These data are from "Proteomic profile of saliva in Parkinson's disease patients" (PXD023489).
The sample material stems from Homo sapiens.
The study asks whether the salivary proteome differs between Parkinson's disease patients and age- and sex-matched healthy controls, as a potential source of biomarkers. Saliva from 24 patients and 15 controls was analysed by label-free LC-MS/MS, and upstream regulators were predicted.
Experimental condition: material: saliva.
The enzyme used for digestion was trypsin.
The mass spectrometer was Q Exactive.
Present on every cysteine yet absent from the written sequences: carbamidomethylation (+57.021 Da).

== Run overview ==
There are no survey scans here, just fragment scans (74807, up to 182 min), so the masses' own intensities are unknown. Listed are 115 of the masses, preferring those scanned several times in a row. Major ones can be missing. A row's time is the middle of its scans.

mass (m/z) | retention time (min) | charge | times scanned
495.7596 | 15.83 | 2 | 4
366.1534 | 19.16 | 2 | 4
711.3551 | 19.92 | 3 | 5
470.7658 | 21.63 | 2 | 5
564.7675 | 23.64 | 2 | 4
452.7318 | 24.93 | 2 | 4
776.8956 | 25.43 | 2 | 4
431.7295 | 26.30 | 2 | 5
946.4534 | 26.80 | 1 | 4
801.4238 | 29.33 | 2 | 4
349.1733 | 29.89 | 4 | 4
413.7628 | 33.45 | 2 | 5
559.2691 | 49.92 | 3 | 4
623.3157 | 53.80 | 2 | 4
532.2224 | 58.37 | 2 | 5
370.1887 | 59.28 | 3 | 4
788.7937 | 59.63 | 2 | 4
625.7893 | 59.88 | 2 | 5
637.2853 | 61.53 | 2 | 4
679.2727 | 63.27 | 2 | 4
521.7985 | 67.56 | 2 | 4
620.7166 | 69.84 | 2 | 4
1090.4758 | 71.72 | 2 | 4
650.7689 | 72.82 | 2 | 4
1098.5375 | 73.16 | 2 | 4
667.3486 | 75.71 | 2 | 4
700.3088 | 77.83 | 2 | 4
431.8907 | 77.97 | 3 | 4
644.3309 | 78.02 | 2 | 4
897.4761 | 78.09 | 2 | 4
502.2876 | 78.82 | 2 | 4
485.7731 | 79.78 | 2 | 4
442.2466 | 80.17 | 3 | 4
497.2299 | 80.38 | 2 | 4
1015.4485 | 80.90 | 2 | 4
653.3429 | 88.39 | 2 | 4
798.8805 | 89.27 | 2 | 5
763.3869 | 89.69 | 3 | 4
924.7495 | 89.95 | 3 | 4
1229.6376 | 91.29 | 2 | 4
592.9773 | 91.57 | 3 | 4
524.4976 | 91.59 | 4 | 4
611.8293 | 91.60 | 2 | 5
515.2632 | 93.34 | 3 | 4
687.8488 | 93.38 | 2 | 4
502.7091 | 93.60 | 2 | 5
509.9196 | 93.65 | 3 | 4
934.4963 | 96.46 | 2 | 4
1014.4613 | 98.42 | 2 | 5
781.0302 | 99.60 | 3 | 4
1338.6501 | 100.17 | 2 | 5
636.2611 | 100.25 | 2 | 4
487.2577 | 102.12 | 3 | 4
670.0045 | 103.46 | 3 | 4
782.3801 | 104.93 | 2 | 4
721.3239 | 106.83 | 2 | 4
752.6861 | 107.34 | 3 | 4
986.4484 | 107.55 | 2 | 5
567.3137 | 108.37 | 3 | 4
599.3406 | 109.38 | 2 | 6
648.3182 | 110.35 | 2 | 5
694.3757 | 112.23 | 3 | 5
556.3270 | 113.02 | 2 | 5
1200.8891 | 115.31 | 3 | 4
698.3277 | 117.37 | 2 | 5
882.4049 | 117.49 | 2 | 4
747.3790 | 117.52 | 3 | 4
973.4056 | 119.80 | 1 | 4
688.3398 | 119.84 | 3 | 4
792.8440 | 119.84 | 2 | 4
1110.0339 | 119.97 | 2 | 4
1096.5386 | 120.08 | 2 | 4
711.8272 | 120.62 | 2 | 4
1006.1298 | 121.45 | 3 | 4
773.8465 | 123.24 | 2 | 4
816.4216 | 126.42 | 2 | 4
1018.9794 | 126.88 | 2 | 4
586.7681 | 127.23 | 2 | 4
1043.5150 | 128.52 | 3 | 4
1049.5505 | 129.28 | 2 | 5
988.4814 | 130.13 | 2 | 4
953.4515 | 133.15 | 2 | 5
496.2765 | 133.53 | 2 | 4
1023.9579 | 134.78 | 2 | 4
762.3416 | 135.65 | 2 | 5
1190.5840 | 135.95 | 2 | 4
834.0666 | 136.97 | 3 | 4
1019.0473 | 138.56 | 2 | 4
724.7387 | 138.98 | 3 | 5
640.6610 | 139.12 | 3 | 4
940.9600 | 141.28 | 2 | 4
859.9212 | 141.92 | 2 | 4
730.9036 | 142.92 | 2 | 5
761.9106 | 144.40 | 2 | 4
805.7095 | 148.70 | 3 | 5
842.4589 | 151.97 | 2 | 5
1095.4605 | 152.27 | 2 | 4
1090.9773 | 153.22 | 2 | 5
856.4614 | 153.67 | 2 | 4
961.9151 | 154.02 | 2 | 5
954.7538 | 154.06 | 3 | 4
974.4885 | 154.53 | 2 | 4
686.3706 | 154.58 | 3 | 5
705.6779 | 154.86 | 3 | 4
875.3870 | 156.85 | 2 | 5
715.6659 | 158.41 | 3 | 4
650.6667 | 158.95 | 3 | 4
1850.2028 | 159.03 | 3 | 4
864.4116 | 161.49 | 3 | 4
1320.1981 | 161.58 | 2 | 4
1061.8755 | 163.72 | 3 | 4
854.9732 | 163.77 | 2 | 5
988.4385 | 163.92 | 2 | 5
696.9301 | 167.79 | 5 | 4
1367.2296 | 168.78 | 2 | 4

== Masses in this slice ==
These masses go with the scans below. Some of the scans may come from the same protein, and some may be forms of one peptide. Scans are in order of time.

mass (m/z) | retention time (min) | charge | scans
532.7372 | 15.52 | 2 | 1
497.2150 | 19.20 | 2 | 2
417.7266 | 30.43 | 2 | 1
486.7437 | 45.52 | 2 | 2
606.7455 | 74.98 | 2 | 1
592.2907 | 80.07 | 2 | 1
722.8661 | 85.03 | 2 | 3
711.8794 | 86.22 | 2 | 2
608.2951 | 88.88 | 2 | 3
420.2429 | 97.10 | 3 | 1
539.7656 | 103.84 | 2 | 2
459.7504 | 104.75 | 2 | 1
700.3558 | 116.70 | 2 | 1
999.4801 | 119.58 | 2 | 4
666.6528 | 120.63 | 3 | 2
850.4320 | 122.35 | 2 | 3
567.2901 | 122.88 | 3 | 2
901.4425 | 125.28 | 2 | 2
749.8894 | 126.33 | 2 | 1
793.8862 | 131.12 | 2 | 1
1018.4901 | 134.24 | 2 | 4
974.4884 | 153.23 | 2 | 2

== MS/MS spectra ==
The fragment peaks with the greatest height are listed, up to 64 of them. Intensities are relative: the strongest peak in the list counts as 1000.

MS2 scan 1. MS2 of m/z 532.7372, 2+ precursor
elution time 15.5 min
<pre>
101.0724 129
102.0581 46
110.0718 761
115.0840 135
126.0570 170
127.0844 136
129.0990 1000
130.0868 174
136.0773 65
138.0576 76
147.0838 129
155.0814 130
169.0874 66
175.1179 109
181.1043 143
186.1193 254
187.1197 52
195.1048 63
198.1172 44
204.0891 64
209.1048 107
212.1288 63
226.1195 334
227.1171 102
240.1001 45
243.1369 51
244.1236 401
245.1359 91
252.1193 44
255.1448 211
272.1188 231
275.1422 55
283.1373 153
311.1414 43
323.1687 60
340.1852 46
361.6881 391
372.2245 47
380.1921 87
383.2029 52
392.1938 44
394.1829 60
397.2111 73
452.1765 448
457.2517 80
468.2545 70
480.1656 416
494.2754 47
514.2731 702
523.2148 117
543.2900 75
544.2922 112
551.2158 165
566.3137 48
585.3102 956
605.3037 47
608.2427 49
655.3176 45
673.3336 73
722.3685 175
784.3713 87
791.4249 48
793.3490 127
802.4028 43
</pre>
Annotation: 175.1179 (y1 +R); 457.2517 (y4 +GQP); 514.2731 (y5 +G); 585.3102 (y6 +A); 722.3685 (y7 +H); 361.6881 (y7++); 397.2111 (y8++ +A); 480.1656 (b4); 255.1448 (y2-NH3); 383.2029 (y3-NH3); 283.1373 (GQP internal); 101.0724 (imm. Q); 110.0718 (imm. H)
Call: [Gln->pyro-Glu]-QCAHAGGQPR, confident, 99%

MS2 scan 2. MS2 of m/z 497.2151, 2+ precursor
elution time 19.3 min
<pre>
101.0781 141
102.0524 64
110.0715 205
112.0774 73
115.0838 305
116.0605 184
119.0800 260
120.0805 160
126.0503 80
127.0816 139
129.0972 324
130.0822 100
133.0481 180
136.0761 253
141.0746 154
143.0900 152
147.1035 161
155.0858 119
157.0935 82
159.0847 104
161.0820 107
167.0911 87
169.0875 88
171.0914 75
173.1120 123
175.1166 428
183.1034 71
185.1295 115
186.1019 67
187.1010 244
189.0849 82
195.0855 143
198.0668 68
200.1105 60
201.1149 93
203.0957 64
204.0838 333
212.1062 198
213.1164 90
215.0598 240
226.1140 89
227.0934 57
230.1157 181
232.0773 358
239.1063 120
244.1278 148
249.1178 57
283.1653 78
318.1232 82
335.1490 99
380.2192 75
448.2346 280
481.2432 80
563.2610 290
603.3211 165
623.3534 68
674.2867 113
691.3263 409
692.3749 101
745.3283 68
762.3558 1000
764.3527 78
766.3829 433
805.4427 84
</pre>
Annotation: 175.1166 (y1 +R); 335.1490 (y2 +C); 448.2346 (y3 +L); 563.2610 (y4 +D); 691.3263 (y5 +Q); 762.3558 (y6 +A); 232.0773 (b2 +AC); 318.1232 (y2-NH3); 674.2867 (y5-NH3); 745.3283 (y6-NH3); 204.0838 (a2)
Call: ACAQDLCR, confident, 99%

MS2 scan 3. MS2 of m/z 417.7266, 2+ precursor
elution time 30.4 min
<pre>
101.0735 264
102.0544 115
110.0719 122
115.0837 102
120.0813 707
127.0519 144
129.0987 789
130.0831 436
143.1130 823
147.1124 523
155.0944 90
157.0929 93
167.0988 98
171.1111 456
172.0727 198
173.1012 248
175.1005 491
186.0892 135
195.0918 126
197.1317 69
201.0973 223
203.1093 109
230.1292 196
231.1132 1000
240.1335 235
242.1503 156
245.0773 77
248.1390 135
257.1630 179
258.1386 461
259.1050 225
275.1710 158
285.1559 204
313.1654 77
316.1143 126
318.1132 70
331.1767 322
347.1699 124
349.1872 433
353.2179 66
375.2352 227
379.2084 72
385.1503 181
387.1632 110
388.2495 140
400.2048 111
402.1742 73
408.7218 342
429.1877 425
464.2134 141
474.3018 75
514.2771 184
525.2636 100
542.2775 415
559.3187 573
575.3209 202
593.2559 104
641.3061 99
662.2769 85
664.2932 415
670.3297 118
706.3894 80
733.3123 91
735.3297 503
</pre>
Annotation: 147.1124 (y1 +K); 275.1710 (y2 +Q); 559.3187 (y5 +GNL); 706.3894 (y6 +F); 259.1050 (b2-NH3); 429.1877 (b4-H2O); 670.3297 (b6-H2O); 248.1390 (a2); 408.7218 (p-H2O++); 285.1559 (GNL internal); 120.0813 (imm. F)
Call: QFGNLQK, confident, 99%

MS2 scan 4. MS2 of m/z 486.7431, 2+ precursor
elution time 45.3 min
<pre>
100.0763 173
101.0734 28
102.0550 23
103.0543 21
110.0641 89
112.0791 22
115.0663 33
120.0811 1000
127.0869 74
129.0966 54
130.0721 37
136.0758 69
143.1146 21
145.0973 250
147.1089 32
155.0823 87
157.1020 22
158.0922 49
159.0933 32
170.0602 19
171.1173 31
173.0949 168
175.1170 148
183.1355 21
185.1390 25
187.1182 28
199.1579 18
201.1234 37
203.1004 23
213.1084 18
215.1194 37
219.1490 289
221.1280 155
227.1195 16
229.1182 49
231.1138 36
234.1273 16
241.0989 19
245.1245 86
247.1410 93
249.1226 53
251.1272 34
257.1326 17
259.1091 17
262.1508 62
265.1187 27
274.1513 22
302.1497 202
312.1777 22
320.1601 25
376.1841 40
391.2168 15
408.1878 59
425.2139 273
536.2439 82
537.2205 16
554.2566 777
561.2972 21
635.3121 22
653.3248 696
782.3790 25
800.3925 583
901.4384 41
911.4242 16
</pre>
Annotation: 175.1170 (y1 +R); 262.1508 (y2 +S); 425.2139 (y3 +Y); 554.2566 (y4 +E); 653.3248 (y5 +V); 800.3925 (y6 +F); 901.4384 (y7 +T); 320.1601 (b3 +ATF); 158.0922 (y1-NH3); 245.1245 (y2-NH3); 408.1878 (y3-NH3); 536.2439 (y4-H2O); 635.3121 (y5-H2O); 782.3790 (y6-H2O); 155.0823 (b2-H2O); 302.1497 (b3-H2O); 145.0973 (a2); 201.1234 (VE-CO internal); 221.1280 (TF-CO internal); 229.1182 (VE internal); 231.1138 (TF-H2O internal); 249.1226 (TF internal); 376.1841 (FVE internal); 102.0550 (imm. E); 120.0811 (imm. F); 136.0758 (imm. Y)
Call: ATFVEYSR, confident, 99%

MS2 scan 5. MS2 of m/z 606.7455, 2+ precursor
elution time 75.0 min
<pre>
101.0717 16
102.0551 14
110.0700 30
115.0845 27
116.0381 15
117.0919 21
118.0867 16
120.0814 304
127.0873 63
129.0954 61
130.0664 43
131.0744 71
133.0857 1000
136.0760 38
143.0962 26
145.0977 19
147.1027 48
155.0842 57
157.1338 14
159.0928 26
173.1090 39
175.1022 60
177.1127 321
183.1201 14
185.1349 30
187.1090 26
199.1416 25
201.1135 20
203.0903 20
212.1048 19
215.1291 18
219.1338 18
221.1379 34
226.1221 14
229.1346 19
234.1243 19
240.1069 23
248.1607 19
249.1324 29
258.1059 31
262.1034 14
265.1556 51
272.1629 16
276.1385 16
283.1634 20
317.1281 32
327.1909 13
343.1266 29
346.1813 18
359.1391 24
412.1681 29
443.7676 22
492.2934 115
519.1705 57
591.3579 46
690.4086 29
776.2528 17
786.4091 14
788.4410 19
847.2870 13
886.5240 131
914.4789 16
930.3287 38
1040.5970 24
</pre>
Annotation: 118.0867 (y1 +V); 265.1556 (y2 +F); 359.1391 (b3 +CPT); 519.1705 (b4 +C); 776.2528 (b6 +PC); 847.2870 (b7 +A); 930.3287 (b8-H2O); 120.0814 (imm. F)
Call: CPTCPCATFV, probable, 90%

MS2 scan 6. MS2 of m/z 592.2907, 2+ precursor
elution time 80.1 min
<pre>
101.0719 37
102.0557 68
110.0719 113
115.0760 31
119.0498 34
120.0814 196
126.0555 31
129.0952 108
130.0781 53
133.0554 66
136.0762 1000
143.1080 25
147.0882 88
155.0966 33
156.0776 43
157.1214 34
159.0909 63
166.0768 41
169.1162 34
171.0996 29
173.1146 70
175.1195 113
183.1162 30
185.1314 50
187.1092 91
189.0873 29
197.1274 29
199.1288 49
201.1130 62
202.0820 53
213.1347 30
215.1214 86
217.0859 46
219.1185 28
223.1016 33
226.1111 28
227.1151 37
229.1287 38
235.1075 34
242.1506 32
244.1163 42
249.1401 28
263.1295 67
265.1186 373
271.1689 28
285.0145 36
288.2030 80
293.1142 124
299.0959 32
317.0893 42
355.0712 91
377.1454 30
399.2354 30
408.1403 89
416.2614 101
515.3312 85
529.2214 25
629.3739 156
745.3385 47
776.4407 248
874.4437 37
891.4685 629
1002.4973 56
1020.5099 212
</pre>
Annotation: 175.1195 (y1 +R); 288.2030 (y2 +L); 416.2614 (y3 +Q); 515.3312 (y4 +V); 629.3739 (y5 +N); 776.4407 (y6 +F); 891.4685 (y7 +D); 1020.5099 (y8 +E); 293.1142 (b2 +YE); 408.1403 (b3 +D); 399.2354 (y3-NH3); 874.4437 (y7-NH3); 1002.4973 (y8-H2O); 265.1186 (a2); 242.1506 (QL internal); 377.1454 (DFN internal); 101.0719 (imm. Q); 102.0557 (imm. E); 120.0814 (imm. F); 136.0762 (imm. Y)
Call: YEDFNVQLR, confident, 99%

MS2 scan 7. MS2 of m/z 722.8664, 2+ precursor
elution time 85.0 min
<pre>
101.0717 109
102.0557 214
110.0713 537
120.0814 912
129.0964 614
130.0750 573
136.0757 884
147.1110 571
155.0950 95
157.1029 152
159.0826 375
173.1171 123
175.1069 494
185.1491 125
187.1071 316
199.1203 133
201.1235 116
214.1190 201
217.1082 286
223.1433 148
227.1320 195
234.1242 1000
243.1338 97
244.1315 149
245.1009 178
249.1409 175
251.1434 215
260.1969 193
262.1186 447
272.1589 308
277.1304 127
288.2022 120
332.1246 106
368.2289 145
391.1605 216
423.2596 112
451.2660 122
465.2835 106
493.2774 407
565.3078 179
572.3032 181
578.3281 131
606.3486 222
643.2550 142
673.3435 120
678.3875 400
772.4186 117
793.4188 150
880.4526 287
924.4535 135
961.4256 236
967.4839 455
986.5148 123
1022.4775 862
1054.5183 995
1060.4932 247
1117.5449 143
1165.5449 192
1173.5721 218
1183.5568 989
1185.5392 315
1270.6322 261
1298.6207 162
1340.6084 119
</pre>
Annotation: 147.1110 (y1 +K); 260.1969 (y2 +I); 423.2596 (y3 +Y); 961.4256 (y8); 1060.4932 (y9 +V); 1173.5721 (y10 +L); 272.1589 (b3 +TGL); 1022.4775 (b10); 1185.5392 (b11 +Y); 1298.6207 (b12 +I); 1270.6322 (a12); 101.0717 (imm. Q); 102.0557 (imm. E); 136.0757 (imm. Y)
Call: TGLLVEQSGDYIK plus a sodium ion in place of a proton (+21.982 Da), site not determined, probable, 90%

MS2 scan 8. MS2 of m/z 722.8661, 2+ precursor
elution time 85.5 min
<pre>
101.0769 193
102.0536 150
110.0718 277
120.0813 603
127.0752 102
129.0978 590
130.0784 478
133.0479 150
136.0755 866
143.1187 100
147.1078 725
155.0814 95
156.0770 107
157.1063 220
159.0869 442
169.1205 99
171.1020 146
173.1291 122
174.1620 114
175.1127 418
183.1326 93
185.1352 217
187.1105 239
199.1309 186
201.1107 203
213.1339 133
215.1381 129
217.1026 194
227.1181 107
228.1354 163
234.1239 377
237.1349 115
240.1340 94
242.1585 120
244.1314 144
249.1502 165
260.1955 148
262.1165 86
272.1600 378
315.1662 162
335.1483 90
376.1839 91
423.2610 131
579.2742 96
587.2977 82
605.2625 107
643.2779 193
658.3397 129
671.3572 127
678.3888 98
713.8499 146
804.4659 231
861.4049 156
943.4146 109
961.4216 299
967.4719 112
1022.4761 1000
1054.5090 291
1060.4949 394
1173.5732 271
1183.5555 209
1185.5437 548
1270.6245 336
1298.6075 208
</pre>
The same precursor as scan 7. The peaks in common include that scan's b10, b11, b12, y2, y3, y8, y9 and y10.
Annotation: 260.1955 (y2 +IK); 423.2610 (y3 +Y); 961.4216 (y8); 1060.4949 (y9 +V); 1173.5732 (y10 +L); 587.2977 (y10++); 272.1600 (b3 +TGL); 1022.4761 (b10); 1185.5437 (b11 +Y); 1298.6075 (b12 +I); 943.4146 (y8-H2O); 1270.6245 (a12); 713.8499 (p-H2O++); 102.0536 (imm. E); 136.0755 (imm. Y)
Call: TGLLVEQSGDYIK + a sodium ion in place of a proton (+21.982 Da) (site open), probable, 90%

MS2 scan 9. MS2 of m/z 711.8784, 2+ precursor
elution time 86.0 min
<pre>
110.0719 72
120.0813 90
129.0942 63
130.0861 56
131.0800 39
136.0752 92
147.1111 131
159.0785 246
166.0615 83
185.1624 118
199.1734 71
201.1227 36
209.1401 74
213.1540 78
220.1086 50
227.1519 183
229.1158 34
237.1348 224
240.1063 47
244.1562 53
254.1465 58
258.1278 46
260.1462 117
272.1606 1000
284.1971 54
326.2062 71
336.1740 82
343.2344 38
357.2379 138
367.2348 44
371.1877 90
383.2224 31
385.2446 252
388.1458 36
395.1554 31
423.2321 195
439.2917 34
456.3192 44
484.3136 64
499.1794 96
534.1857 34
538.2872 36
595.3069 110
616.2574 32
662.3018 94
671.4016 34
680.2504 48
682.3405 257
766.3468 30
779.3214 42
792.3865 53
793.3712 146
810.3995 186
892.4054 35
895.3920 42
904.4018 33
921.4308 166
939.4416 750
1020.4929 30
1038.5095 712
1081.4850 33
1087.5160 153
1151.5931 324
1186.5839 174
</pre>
Compared with scan 8, this peptide measures about 21.98 Da lighter. The peaks in common include scan 8's b3. Shifted by that mass: that scan's y8 to 939.4416, y9 to 1038.5095, y10 to 1151.5931.
Annotation: 147.1111 (y1 +K); 538.2872 (y4 +DYI); 595.3069 (y5 +G); 682.3405 (y6 +S); 810.3995 (y7 +Q); 939.4416 (y8 +E); 1038.5095 (y9 +V); 1151.5931 (y10 +L); 159.0785 (b2 +TG); 272.1606 (b3 +L); 385.2446 (b4 +L); 484.3136 (b5 +V); 130.0861 (y1-NH3); 792.3865 (y7-H2O); 793.3712 (y7-NH3); 921.4308 (y8-H2O); 1020.4929 (y9-H2O); 254.1465 (b3-H2O); 367.2348 (b4-H2O); 131.0800 (a2); 456.3192 (a5); 284.1971 (GLL internal); 388.1458 (QSGD internal); 136.0752 (imm. Y)
Call: TGLLVEQSGDYIK, confident, 99%

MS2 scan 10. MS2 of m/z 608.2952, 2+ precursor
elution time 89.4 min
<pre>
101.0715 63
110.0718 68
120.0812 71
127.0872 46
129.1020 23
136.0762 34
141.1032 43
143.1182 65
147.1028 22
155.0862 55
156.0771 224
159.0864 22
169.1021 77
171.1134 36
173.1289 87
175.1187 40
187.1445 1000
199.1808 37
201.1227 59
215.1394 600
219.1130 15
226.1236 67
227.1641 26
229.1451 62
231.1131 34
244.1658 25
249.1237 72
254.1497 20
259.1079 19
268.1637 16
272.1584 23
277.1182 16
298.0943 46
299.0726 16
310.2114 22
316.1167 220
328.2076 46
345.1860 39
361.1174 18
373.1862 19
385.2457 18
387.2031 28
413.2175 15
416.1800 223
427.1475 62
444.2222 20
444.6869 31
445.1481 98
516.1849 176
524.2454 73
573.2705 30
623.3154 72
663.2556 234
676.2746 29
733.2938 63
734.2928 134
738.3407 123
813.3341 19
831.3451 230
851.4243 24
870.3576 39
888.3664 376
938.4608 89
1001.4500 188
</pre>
Annotation: 156.0771 (y1 +H); 445.1481 (y3 +EC); 516.1849 (y4 +A); 663.2556 (y5 +F); 734.2928 (y6 +A); 831.3451 (y7 +P); 416.1800 (y7++); 888.3664 (y8 +G); 444.6869 (y8++); 1001.4500 (y9 +L); 215.1394 (b2 +TL); 385.2457 (b4 +LG); 298.0943 (y2-H2O); 813.3341 (y7-H2O); 870.3576 (y8-H2O); 310.2114 (b3-H2O); 187.1445 (a2); 143.1182 (LG-CO internal); 171.1134 (LG internal); 219.1130 (AF internal); 268.1637 (LGP internal); 361.1174 (AEC internal); 373.1862 (GPAF internal); 387.2031 (PAFA internal); 676.2746 (PAFAEC internal); 110.0718 (imm. H); 120.0812 (imm. F)
Call: TLLGPAFAECH, confident, 99%

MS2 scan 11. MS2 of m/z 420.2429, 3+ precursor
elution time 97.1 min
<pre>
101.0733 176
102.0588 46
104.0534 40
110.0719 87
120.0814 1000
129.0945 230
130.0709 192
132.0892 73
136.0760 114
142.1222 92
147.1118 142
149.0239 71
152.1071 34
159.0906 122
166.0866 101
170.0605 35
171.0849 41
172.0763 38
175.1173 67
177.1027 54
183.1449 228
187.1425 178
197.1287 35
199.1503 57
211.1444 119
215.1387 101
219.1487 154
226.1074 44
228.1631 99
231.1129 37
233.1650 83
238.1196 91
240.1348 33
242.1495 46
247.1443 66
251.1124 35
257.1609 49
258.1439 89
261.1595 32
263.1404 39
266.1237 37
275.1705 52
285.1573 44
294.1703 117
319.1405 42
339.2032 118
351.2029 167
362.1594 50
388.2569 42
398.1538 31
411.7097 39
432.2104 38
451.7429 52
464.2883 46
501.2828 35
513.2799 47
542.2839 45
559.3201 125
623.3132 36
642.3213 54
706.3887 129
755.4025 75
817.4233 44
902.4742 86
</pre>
Compared with scan 3, this peptide measures about 424.27 Da heavier. The peaks in common include that scan's y1, y2, y5 and y6.
Annotation: 147.1118 (y1 +K); 275.1705 (y2 +Q); 388.2569 (y3 +L); 559.3201 (y5 +GN); 706.3887 (y6 +F); 215.1387 (b2 +LT); 257.1609 (y2-H2O); 258.1439 (y2-NH3); 817.4233 (y7-NH3); 197.1287 (b2-H2O); 187.1425 (a2); 285.1573 (GNL internal); 319.1405 (FGN internal); 339.2032 (PLQ internal); 120.0814 (imm. F)
Call: LTPLQFGNLQK, confident, 99%

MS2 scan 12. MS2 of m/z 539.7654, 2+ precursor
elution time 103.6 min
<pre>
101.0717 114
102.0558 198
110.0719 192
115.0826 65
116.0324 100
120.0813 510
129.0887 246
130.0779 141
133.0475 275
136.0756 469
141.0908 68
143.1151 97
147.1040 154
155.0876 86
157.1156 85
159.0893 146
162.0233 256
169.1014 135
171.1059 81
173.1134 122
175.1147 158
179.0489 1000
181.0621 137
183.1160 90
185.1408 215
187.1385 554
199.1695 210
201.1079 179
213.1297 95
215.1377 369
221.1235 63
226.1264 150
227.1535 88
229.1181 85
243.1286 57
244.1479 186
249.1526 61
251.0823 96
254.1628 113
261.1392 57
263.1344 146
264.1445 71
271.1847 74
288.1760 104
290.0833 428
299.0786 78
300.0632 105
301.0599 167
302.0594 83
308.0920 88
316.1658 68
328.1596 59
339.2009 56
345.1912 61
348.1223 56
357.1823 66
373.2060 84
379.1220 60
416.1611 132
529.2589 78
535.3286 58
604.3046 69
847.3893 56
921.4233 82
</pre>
Against scan 10, the neutral mass is about 137.06 Da lighter. Recurring here: scan 10's b2. Shifted by that mass: scan 10's y3 to 308.0920 (y2 here), y4 to 379.1220 (y3 here).
Annotation: 179.0489 (y1 +C); 308.0920 (y2 +E); 379.1220 (y3 +A); 215.1377 (b2 +TL); 290.0833 (y2-H2O); 535.3286 (b6-H2O); 316.1658 (PAF internal); 339.2009 (LGPA internal); 102.0558 (imm. E); 120.0813 (imm. F)
Call: TLLGPAFAEC, possible, 55%

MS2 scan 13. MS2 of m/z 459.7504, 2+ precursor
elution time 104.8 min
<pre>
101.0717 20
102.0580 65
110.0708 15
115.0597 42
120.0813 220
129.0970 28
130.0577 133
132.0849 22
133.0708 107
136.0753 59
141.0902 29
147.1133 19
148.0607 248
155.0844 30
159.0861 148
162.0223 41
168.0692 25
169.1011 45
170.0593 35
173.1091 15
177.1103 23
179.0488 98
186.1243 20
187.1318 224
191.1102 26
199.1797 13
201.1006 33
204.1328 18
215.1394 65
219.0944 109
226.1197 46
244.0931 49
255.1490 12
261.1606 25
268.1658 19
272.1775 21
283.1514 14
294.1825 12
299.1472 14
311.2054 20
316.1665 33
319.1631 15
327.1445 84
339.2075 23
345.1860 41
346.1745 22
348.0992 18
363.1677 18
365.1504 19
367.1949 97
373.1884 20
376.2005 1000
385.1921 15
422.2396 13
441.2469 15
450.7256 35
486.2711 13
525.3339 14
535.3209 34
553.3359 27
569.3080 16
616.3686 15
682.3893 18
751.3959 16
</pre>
Against scan 10, this peptide measures about 297.09 Da lighter. Shared peaks include that scan's b2. Shifted by that mass: that scan's y3 to 148.0607 (y1 here), y4 to 219.0944 (y2 here).
Annotation: 148.0607 (y1 +E); 219.0944 (y2 +A); 215.1394 (b2 +TL); 553.3359 (b6); 535.3209 (b6-H2O); 682.3893 (b7-H2O); 120.0813 (imm. F)
Call: TLLGPAFAE, confident, 98%

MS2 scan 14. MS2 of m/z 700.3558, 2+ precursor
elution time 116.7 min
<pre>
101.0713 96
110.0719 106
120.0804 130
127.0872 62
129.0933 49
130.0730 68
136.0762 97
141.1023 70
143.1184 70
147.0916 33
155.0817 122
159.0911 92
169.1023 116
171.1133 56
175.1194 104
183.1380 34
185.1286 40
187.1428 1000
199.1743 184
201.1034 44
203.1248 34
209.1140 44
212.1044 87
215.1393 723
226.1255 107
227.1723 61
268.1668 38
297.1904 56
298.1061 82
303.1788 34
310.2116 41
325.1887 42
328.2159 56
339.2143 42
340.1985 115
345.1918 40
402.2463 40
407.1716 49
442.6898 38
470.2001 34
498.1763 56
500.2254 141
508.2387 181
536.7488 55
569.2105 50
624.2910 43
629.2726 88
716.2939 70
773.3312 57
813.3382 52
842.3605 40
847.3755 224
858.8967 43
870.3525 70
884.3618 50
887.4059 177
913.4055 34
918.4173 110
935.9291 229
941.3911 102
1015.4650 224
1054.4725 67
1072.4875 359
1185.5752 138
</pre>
Compared with scan 10, the neutral mass is about 184.12 Da heavier. The peaks in common include scan 10's b2. Moved by the same mass: that scan's y1 to 340.1985 (y3 here), y3 to 629.2726 (y5 here), y5 to 847.3755 (y7 here), y6 to 918.4173 (y8 here), y7 to 1015.4650 (y9 here).
Annotation: 340.1985 (y3 +HAL); 500.2254 (y4 +C); 629.2726 (y5 +E); 847.3755 (y7 +FA); 918.4173 (y8 +A); 1015.4650 (y9 +P); 508.2387 (y9++); 1072.4875 (y10 +G); 536.7488 (y10++); 1185.5752 (y11 +L); 215.1393 (b2 +TL); 185.1286 (y2-H2O); 1054.4725 (y10-H2O); 310.2116 (b3-H2O); 187.1428 (a2); 127.0872 (GP-CO internal); 143.1184 (LG-CO internal); 155.0817 (GP internal); 171.1133 (LG internal); 268.1668 (LGP internal); 498.1763 (AECH internal); 110.0719 (imm. H); 120.0804 (imm. F)
Call: TLLGPAFAECHAL, confident, 99%

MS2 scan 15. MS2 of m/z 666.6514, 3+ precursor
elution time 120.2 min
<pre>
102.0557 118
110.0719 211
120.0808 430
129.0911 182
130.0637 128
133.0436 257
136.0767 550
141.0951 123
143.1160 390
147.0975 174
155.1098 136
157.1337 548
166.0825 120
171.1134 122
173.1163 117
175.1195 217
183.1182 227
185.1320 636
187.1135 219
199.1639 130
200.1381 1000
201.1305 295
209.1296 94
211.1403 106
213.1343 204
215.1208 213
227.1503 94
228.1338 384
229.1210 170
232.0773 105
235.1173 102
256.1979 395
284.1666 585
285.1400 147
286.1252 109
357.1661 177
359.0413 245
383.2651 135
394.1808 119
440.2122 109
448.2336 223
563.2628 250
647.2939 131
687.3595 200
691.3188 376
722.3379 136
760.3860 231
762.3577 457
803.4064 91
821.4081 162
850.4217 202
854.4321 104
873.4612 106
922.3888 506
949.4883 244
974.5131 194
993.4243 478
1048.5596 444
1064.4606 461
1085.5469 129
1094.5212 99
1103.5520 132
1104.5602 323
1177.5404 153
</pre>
Against scan 2, the neutral mass is about 1004.52 Da heavier. The peaks in common include scan 2's y1, y3, y4, y5 and y6.
Annotation: 175.1195 (y1 +R); 448.2336 (y3 +LC); 563.2628 (y4 +D); 691.3188 (y5 +Q); 762.3577 (y6 +A); 922.3888 (y7 +C); 993.4243 (y8 +A); 1064.4606 (y9 +A); 1177.5404 (y10 +L); 185.1320 (b2 +AL); 821.4081 (b8); 803.4064 (b8-H2O); 157.1337 (a2); 256.1979 (a3); 133.0436 (imm. C(cam)); 136.0767 (imm. Y)
Call: ALVDSTAYLAACAQDLCR, confident, 99%

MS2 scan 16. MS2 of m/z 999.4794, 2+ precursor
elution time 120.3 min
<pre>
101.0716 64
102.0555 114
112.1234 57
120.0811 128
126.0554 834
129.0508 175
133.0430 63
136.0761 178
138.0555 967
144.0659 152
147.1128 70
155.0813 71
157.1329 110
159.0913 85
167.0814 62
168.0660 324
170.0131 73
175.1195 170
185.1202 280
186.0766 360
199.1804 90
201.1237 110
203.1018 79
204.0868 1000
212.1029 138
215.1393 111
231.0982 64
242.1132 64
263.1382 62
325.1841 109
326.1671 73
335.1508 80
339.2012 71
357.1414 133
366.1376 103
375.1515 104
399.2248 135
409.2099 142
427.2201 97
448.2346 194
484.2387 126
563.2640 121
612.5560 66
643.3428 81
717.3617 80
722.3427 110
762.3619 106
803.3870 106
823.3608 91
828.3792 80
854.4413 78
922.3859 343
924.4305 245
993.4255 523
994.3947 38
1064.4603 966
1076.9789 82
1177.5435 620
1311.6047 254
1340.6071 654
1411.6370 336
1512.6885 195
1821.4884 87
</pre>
Same neutral mass as scan 15, at another charge and at about the same time. Recurring here: that scan's y1, y3, y4, y6, y7, y8, y9 and y10.
Annotation: 175.1195 (y1 +R); 335.1508 (y2 +C); 448.2346 (y3 +L); 563.2640 (y4 +D); 762.3619 (y6 +AQ); 922.3859 (y7 +C); 993.4255 (y8 +A); 1064.4603 (y9 +A); 1177.5435 (y10 +L); 1340.6071 (y11 +Y); 1411.6370 (y12 +A); 1512.6885 (y13 +T); 399.2248 (b4); 803.3870 (b8-H2O); 157.1329 (a2); 375.1515 (DSTA internal); 101.0716 (imm. Q); 133.0430 (imm. C(cam)); 136.0761 (imm. Y)
Call: ALVDSTAYLAACAQDLCR, confident, 99%

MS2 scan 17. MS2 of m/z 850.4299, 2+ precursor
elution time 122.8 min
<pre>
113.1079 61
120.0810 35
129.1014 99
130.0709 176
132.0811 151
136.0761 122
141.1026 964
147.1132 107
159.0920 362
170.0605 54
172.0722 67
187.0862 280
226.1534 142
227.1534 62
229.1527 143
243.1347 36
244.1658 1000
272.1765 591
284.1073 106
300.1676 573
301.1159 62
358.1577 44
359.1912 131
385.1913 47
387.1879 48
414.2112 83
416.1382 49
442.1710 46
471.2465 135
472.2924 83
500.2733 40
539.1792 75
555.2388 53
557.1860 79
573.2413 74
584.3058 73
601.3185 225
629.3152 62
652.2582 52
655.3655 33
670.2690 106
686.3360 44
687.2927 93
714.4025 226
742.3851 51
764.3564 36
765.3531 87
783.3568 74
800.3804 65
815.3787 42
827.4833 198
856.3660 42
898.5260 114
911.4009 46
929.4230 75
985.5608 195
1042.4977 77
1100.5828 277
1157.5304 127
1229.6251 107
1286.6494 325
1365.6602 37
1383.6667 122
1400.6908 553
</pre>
Annotation: 147.1132 (y1 +K); 244.1658 (y2 +P); 359.1912 (y3 +D); 601.3185 (y5 +EL); 714.4025 (y6 +L); 827.4833 (y7 +L); 898.5260 (y8 +A); 985.5608 (y9 +S); 1100.5828 (y10 +D); 1229.6251 (y11 +E); 1286.6494 (y12 +G); 1400.6908 (y13 +N); 300.1676 (b2 +LW); 414.2112 (b3 +N); 129.1014 (y1-H2O); 226.1534 (y2-H2O); 1383.6667 (y13-NH3); 272.1765 (a2); 172.0722 (NG internal); 243.1347 (LE internal); 301.1159 (NGE internal); 358.1577 (ELD internal); 387.1879 (DSAL internal); 416.1382 (NGED internal); 471.2465 (LELD internal); 159.0920 (imm. W)
Call: LWNGEDSALLELDPK, confident, 99%

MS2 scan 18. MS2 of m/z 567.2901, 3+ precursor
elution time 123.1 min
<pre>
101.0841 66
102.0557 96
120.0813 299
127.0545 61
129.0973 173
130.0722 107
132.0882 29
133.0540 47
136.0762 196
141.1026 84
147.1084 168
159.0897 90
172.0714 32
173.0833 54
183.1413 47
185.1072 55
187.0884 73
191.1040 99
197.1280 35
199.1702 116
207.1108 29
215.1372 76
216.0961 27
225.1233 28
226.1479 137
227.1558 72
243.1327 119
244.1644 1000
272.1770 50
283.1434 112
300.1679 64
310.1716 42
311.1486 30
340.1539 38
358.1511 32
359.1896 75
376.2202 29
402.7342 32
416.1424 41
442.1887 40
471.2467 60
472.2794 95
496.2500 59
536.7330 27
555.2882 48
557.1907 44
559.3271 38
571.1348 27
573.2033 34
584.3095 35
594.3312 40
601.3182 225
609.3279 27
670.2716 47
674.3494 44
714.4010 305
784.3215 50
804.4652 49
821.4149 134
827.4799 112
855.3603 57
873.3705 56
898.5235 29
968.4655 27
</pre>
Same neutral mass as scan 17, at another charge and at about the same time. The peaks in common include that scan's b2, y2, y3, y5, y6, y7 and y8.
Annotation: 244.1644 (y2 +PK); 359.1896 (y3 +D); 472.2794 (y4 +L); 601.3182 (y5 +E); 714.4010 (y6 +L); 827.4799 (y7 +L); 898.5235 (y8 +A); 300.1679 (b2 +LW); 873.3705 (b8); 784.3215 (b7-H2O); 855.3603 (b8-H2O); 272.1770 (a2); 358.1511 (WNG internal); 416.1424 (NGED internal); 471.2467 (LELD internal); 102.0557 (imm. E); 159.0897 (imm. W)
Call: LWNGEDSALLELDPK, confident, 99%

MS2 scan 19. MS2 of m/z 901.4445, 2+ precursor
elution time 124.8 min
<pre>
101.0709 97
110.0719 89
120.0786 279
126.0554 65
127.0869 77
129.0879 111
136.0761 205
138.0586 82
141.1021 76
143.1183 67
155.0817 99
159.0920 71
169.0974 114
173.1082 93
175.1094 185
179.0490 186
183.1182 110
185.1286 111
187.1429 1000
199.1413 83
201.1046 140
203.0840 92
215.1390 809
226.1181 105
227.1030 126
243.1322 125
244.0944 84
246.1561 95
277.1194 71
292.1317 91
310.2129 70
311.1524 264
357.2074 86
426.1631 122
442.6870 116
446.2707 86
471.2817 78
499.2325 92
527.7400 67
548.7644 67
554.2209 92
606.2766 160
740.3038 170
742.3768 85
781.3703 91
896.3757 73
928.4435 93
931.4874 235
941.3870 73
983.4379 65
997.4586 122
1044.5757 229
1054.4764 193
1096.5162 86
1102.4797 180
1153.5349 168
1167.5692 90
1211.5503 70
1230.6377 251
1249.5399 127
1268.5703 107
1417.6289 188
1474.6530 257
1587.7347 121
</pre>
Relative to scan 14, the neutral mass is about 402.18 Da heavier. Recurring here: scan 14's b2. Moved by the same mass: scan 14's y3 to 742.3768 (y7 here), y7 to 1249.5399 (y11 here), y9 to 1417.6289 (y13 here), y10 to 1474.6530 (y14 here), y11 to 1587.7347 (y15 here).
Annotation: 742.3768 (y7); 1102.4797 (y10 +AEC); 1249.5399 (y11 +F); 1417.6289 (y13 +PA); 1474.6530 (y14 +G); 1587.7347 (y15 +L); 215.1390 (b2 +TL); 310.2129 (b3-H2O); 187.1429 (a2); 226.1181 (GPA internal); 110.0719 (imm. H); 120.0786 (imm. F)
Call: TLLGPAFAECHALVDST, likely, 80%

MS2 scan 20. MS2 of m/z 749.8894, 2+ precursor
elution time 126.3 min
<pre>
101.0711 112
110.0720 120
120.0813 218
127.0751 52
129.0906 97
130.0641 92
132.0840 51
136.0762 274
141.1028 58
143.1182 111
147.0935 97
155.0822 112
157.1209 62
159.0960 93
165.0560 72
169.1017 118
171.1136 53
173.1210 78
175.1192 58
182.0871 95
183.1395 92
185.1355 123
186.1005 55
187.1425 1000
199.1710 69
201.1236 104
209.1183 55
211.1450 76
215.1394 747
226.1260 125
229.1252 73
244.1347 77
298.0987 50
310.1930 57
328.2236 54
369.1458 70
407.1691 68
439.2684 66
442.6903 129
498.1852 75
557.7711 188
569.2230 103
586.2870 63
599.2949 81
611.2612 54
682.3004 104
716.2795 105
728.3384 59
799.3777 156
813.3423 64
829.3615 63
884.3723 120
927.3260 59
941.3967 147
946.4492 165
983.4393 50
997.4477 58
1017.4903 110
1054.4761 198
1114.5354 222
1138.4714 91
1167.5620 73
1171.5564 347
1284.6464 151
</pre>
Compared with scan 14, the neutral mass is about 99.07 Da heavier. The peaks in common include scan 14's b2. Moved by the same mass: that scan's y3 to 439.2684 (y4 here), y4 to 599.2949 (y5 here), y5 to 728.3384 (y6 here), y7 to 946.4492 (y8 here), y8 to 1017.4903 (y9 here).
Annotation: 439.2684 (y4); 599.2949 (y5 +C); 728.3384 (y6 +E); 799.3777 (y7 +A); 946.4492 (y8 +F); 1017.4903 (y9 +A); 1114.5354 (y10 +P); 557.7711 (y10++); 1171.5564 (y11 +G); 586.2870 (y11++); 1284.6464 (y12 +L); 215.1394 (b2 +TL); 328.2236 (b3 +L); 187.1425 (a2); 143.1182 (LG-CO internal); 155.0822 (GP internal); 171.1136 (LG internal); 298.0987 (CH internal); 110.0720 (imm. H); 120.0813 (imm. F)
Call: TLLGPAFAECHALV, confident, 99%

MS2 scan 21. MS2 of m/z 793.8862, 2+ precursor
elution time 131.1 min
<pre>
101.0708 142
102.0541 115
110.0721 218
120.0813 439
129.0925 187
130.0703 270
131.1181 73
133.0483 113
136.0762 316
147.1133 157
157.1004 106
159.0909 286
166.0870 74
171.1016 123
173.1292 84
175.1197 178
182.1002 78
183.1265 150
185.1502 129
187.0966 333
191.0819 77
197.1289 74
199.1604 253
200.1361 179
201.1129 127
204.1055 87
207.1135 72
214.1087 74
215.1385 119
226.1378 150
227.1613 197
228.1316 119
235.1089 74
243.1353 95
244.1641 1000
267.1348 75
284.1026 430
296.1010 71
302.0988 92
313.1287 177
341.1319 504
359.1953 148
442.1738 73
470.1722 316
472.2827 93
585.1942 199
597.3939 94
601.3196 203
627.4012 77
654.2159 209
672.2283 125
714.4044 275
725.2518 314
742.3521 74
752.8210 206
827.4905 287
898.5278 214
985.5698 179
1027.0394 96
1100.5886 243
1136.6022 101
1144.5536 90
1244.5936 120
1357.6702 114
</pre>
Compared with scan 17, this peptide measures about 113.09 Da lighter. The peaks in common include scan 17's y2, y3, y5, y6, y7, y8, y9 and y10.
Annotation: 147.1133 (y1 +K); 244.1641 (y2 +P); 359.1953 (y3 +D); 472.2827 (y4 +L); 601.3196 (y5 +E); 714.4044 (y6 +L); 827.4905 (y7 +L); 898.5278 (y8 +A); 985.5698 (y9 +S); 1100.5886 (y10 +D); 284.1026 (b2-NH3); 470.1722 (b4-NH3); 585.1942 (b5-NH3); 672.2283 (b6-NH3); 302.0988 (GED internal); 102.0541 (imm. E); 159.0909 (imm. W)
Call: WNGEDSALLELDPK, confident, 99%

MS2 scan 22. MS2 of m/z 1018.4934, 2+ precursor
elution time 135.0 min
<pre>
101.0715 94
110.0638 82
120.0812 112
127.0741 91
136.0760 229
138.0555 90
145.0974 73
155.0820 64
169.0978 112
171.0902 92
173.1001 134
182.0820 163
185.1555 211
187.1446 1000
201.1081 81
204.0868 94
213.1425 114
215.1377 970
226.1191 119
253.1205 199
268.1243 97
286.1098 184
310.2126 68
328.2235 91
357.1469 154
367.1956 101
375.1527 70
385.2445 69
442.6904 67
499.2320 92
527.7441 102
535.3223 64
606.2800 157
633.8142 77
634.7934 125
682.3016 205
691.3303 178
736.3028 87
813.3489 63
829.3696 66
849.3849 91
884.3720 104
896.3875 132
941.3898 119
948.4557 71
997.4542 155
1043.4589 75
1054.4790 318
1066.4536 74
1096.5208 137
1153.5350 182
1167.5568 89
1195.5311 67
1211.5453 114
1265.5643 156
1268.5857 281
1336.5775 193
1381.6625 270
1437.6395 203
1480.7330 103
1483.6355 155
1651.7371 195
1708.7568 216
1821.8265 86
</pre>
Relative to scan 20, the neutral mass is about 537.21 Da heavier. Recurring here: that scan's b2 and b3. Moved by the same mass: scan 20's y6 to 1265.5643 (y11 here), y7 to 1336.5775 (y12 here), y8 to 1483.6355 (y13 here), y10 to 1651.7371 (y15 here), y11 to 1708.7568 (y16 here).
Annotation: 182.0820 (y1 +Y); 253.1205 (y2 +A); 1265.5643 (y11); 1336.5775 (y12 +A); 1483.6355 (y13 +F); 1651.7371 (y15 +PA); 1708.7568 (y16 +G); 1821.8265 (y17 +L); 215.1377 (b2 +TL); 328.2235 (b3 +L); 385.2445 (b4 +G); 1268.5857 (b12); 1480.7330 (b14 +LV); 310.2126 (b3-H2O); 535.3223 (b6-H2O); 187.1446 (a2); 155.0820 (GP internal); 169.0978 (PA internal); 226.1191 (GPA internal); 375.1527 (DSTA internal); 120.0812 (imm. F); 136.0760 (imm. Y)
Call: TLLGPAFAECHALVDSTAY, confident, 99%

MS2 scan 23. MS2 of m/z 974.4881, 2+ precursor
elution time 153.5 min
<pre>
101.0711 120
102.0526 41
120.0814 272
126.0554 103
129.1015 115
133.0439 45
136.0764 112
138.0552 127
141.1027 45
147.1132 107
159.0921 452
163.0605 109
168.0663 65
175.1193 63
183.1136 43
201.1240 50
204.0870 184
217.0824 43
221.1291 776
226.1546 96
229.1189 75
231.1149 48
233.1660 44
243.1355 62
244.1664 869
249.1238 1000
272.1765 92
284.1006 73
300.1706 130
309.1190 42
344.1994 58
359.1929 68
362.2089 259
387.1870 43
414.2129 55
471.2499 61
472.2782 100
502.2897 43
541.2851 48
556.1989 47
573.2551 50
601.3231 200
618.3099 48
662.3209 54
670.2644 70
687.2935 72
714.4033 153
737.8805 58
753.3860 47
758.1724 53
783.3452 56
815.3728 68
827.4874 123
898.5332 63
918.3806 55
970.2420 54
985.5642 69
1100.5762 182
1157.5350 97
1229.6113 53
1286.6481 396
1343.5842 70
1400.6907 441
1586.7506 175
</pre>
Against scan 18, this peptide measures about 248.11 Da heavier. The peaks in common include that scan's y2, y3, y4, y5, y6, y7 and y8.
Annotation: 147.1132 (y1 +K); 244.1664 (y2 +P); 359.1929 (y3 +D); 472.2782 (y4 +L); 601.3231 (y5 +E); 714.4033 (y6 +L); 827.4874 (y7 +L); 898.5332 (y8 +A); 985.5642 (y9 +S); 1100.5762 (y10 +D); 1229.6113 (y11 +E); 1286.6481 (y12 +G); 1400.6907 (y13 +N); 1586.7506 (y14 +W); 249.1238 (b2 +TF); 362.2089 (b3 +L); 662.3209 (b5 +WN); 129.1015 (y1-H2O); 226.1546 (y2-H2O); 231.1149 (b2-H2O); 344.1994 (b3-H2O); 221.1291 (a2); 201.1240 (LD-CO internal); 229.1189 (LD internal); 243.1355 (LE internal); 272.1765 (LW-CO internal); 300.1706 (LW internal); 387.1870 (DSAL internal); 414.2129 (LWN internal); 120.0814 (imm. F); 159.0921 (imm. W)
Call: TFLWNGEDSALLELDPK, confident, 99%

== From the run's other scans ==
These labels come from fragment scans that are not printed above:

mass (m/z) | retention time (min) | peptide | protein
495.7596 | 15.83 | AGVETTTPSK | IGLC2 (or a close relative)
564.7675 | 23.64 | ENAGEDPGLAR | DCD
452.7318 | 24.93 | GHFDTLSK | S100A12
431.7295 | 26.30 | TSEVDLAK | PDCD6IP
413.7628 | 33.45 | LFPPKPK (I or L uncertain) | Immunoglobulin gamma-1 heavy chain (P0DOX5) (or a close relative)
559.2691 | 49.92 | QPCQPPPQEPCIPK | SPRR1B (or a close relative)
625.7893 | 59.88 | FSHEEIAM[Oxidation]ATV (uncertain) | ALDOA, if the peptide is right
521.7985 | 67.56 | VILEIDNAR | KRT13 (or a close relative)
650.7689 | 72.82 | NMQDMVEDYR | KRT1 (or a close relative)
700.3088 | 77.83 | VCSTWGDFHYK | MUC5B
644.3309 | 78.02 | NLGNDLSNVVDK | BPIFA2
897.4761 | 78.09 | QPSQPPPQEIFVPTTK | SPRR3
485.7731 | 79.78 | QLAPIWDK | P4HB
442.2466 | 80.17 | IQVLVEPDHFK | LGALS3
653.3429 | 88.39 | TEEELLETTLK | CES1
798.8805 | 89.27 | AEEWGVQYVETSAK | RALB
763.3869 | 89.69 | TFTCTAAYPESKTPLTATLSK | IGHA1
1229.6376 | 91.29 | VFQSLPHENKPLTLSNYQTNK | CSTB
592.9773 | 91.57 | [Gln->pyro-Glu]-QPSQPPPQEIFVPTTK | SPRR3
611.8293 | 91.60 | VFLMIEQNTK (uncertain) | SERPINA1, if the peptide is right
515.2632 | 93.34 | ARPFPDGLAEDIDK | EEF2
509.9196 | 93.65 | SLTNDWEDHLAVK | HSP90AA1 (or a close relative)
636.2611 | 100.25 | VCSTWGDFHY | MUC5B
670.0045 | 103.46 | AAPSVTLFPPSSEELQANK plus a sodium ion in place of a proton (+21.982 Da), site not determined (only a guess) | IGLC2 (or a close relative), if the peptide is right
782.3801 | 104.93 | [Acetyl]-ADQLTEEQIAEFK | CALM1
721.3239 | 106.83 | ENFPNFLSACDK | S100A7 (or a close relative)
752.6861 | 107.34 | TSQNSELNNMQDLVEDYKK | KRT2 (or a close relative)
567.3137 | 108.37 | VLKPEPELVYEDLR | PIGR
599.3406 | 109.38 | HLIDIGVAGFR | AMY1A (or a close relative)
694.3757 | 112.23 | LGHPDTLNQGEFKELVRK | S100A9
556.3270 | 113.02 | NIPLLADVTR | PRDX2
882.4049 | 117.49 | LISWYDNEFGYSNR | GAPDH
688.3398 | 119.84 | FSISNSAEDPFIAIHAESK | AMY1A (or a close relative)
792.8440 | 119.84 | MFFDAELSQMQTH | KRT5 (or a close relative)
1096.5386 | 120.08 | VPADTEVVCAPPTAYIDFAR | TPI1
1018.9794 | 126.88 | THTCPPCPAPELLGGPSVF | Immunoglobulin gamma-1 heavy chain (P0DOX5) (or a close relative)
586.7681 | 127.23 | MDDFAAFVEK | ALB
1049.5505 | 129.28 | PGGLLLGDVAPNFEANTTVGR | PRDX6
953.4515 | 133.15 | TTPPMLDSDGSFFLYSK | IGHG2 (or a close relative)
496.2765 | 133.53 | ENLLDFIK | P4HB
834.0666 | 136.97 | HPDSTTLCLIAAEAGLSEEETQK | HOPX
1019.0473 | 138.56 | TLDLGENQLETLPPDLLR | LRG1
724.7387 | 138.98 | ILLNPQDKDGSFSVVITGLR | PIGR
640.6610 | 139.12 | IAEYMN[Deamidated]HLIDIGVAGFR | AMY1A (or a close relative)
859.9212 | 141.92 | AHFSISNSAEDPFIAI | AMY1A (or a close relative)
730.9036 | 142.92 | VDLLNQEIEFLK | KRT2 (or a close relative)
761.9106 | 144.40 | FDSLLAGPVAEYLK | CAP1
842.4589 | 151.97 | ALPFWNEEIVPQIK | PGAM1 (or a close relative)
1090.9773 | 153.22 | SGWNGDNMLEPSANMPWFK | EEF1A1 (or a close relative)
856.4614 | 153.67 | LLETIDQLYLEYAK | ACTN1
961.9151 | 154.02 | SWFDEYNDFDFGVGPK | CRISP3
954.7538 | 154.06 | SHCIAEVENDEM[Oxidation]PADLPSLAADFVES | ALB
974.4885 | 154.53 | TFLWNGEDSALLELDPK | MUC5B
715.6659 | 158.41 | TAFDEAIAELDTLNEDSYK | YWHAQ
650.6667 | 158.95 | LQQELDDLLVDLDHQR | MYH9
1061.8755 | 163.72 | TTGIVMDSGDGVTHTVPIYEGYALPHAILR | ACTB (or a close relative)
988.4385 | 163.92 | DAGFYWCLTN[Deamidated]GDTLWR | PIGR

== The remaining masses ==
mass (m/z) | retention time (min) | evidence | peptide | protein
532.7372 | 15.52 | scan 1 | [Gln->pyro-Glu]-QCAHAGGQPR | MUC5B
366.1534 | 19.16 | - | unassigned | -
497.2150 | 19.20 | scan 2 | ACAQDLCR | MUC5B
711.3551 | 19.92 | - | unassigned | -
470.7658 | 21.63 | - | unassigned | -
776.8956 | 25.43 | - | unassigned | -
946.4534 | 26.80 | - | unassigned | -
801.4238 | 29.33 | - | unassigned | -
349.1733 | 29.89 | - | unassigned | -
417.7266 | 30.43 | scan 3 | QFGNLQK | MUC5B
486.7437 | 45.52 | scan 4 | ATFVEYSR | MUC5B
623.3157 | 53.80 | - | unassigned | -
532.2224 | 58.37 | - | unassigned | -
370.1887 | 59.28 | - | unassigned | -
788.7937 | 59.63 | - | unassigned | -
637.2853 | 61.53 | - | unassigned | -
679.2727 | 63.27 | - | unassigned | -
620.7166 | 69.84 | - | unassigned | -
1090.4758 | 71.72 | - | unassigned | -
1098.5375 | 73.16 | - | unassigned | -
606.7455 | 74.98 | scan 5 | CPTCPCATFV | MUC5B
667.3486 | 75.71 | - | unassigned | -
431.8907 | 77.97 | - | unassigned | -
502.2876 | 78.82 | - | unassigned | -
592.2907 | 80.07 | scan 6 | YEDFNVQLR | MUC5B
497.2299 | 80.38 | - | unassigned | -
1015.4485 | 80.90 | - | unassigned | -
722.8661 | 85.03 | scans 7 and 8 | TGLLVEQSGDYIK with a sodium ion in place of a proton (+21.982 Da) (unlocalised) | MUC5B
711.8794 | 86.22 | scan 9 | TGLLVEQSGDYIK | MUC5B
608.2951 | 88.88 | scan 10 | TLLGPAFAECH | MUC5B
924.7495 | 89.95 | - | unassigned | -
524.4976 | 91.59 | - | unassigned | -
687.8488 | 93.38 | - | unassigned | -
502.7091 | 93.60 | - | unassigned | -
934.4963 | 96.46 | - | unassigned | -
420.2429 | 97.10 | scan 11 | LTPLQFGNLQK | MUC5B
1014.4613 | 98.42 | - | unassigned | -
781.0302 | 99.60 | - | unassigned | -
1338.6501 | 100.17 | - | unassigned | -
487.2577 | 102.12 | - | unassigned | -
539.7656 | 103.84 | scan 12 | TLLGPAFAEC (uncertain) | MUC5B, if the peptide is right
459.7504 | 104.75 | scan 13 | TLLGPAFAE | MUC5B
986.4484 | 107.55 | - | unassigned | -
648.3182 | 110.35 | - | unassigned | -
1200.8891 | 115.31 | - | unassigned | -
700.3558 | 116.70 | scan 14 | TLLGPAFAECHAL | MUC5B
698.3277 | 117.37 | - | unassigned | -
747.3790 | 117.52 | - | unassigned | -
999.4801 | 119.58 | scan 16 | ALVDSTAYLAACAQDLCR | MUC5B
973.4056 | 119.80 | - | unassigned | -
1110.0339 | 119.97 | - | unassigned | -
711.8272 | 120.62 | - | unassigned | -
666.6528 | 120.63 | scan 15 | ALVDSTAYLAACAQDLCR | MUC5B
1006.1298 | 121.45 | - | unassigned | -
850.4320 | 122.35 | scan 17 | LWNGEDSALLELDPK | MUC5B
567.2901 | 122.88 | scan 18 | LWNGEDSALLELDPK | MUC5B
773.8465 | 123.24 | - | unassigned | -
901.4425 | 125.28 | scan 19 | TLLGPAFAECHALVDST (uncertain) | MUC5B, if the peptide is right
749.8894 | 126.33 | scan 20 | TLLGPAFAECHALV | MUC5B
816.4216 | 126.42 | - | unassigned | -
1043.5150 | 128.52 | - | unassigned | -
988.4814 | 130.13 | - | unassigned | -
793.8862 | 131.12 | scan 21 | WNGEDSALLELDPK | MUC5B
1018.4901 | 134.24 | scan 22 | TLLGPAFAECHALVDSTAY | MUC5B
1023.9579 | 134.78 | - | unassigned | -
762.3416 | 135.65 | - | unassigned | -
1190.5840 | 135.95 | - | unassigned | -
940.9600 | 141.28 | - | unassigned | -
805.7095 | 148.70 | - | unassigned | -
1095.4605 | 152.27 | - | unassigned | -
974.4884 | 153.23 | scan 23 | TFLWNGEDSALLELDPK | MUC5B
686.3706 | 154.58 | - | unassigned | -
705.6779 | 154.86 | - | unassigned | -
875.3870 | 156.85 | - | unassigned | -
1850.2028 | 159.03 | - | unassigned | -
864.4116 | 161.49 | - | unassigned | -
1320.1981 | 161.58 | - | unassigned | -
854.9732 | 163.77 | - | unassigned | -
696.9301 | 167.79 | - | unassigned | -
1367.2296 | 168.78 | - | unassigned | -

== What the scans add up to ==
- Scans 1, 2, 3, 4, 5, 6, 7, 8, 9, 10, 11, 13, 14, 15, 16, 17, 18, 20, 21, 22 and 23: 17 peptides of Mucin-5B (MUC5B, Q9HC84). These scans cover residues 111-119, 162-174, 182-198, 226-236 and 265-317 of its 5762 residues. Scans 12 and 19 may belong here too.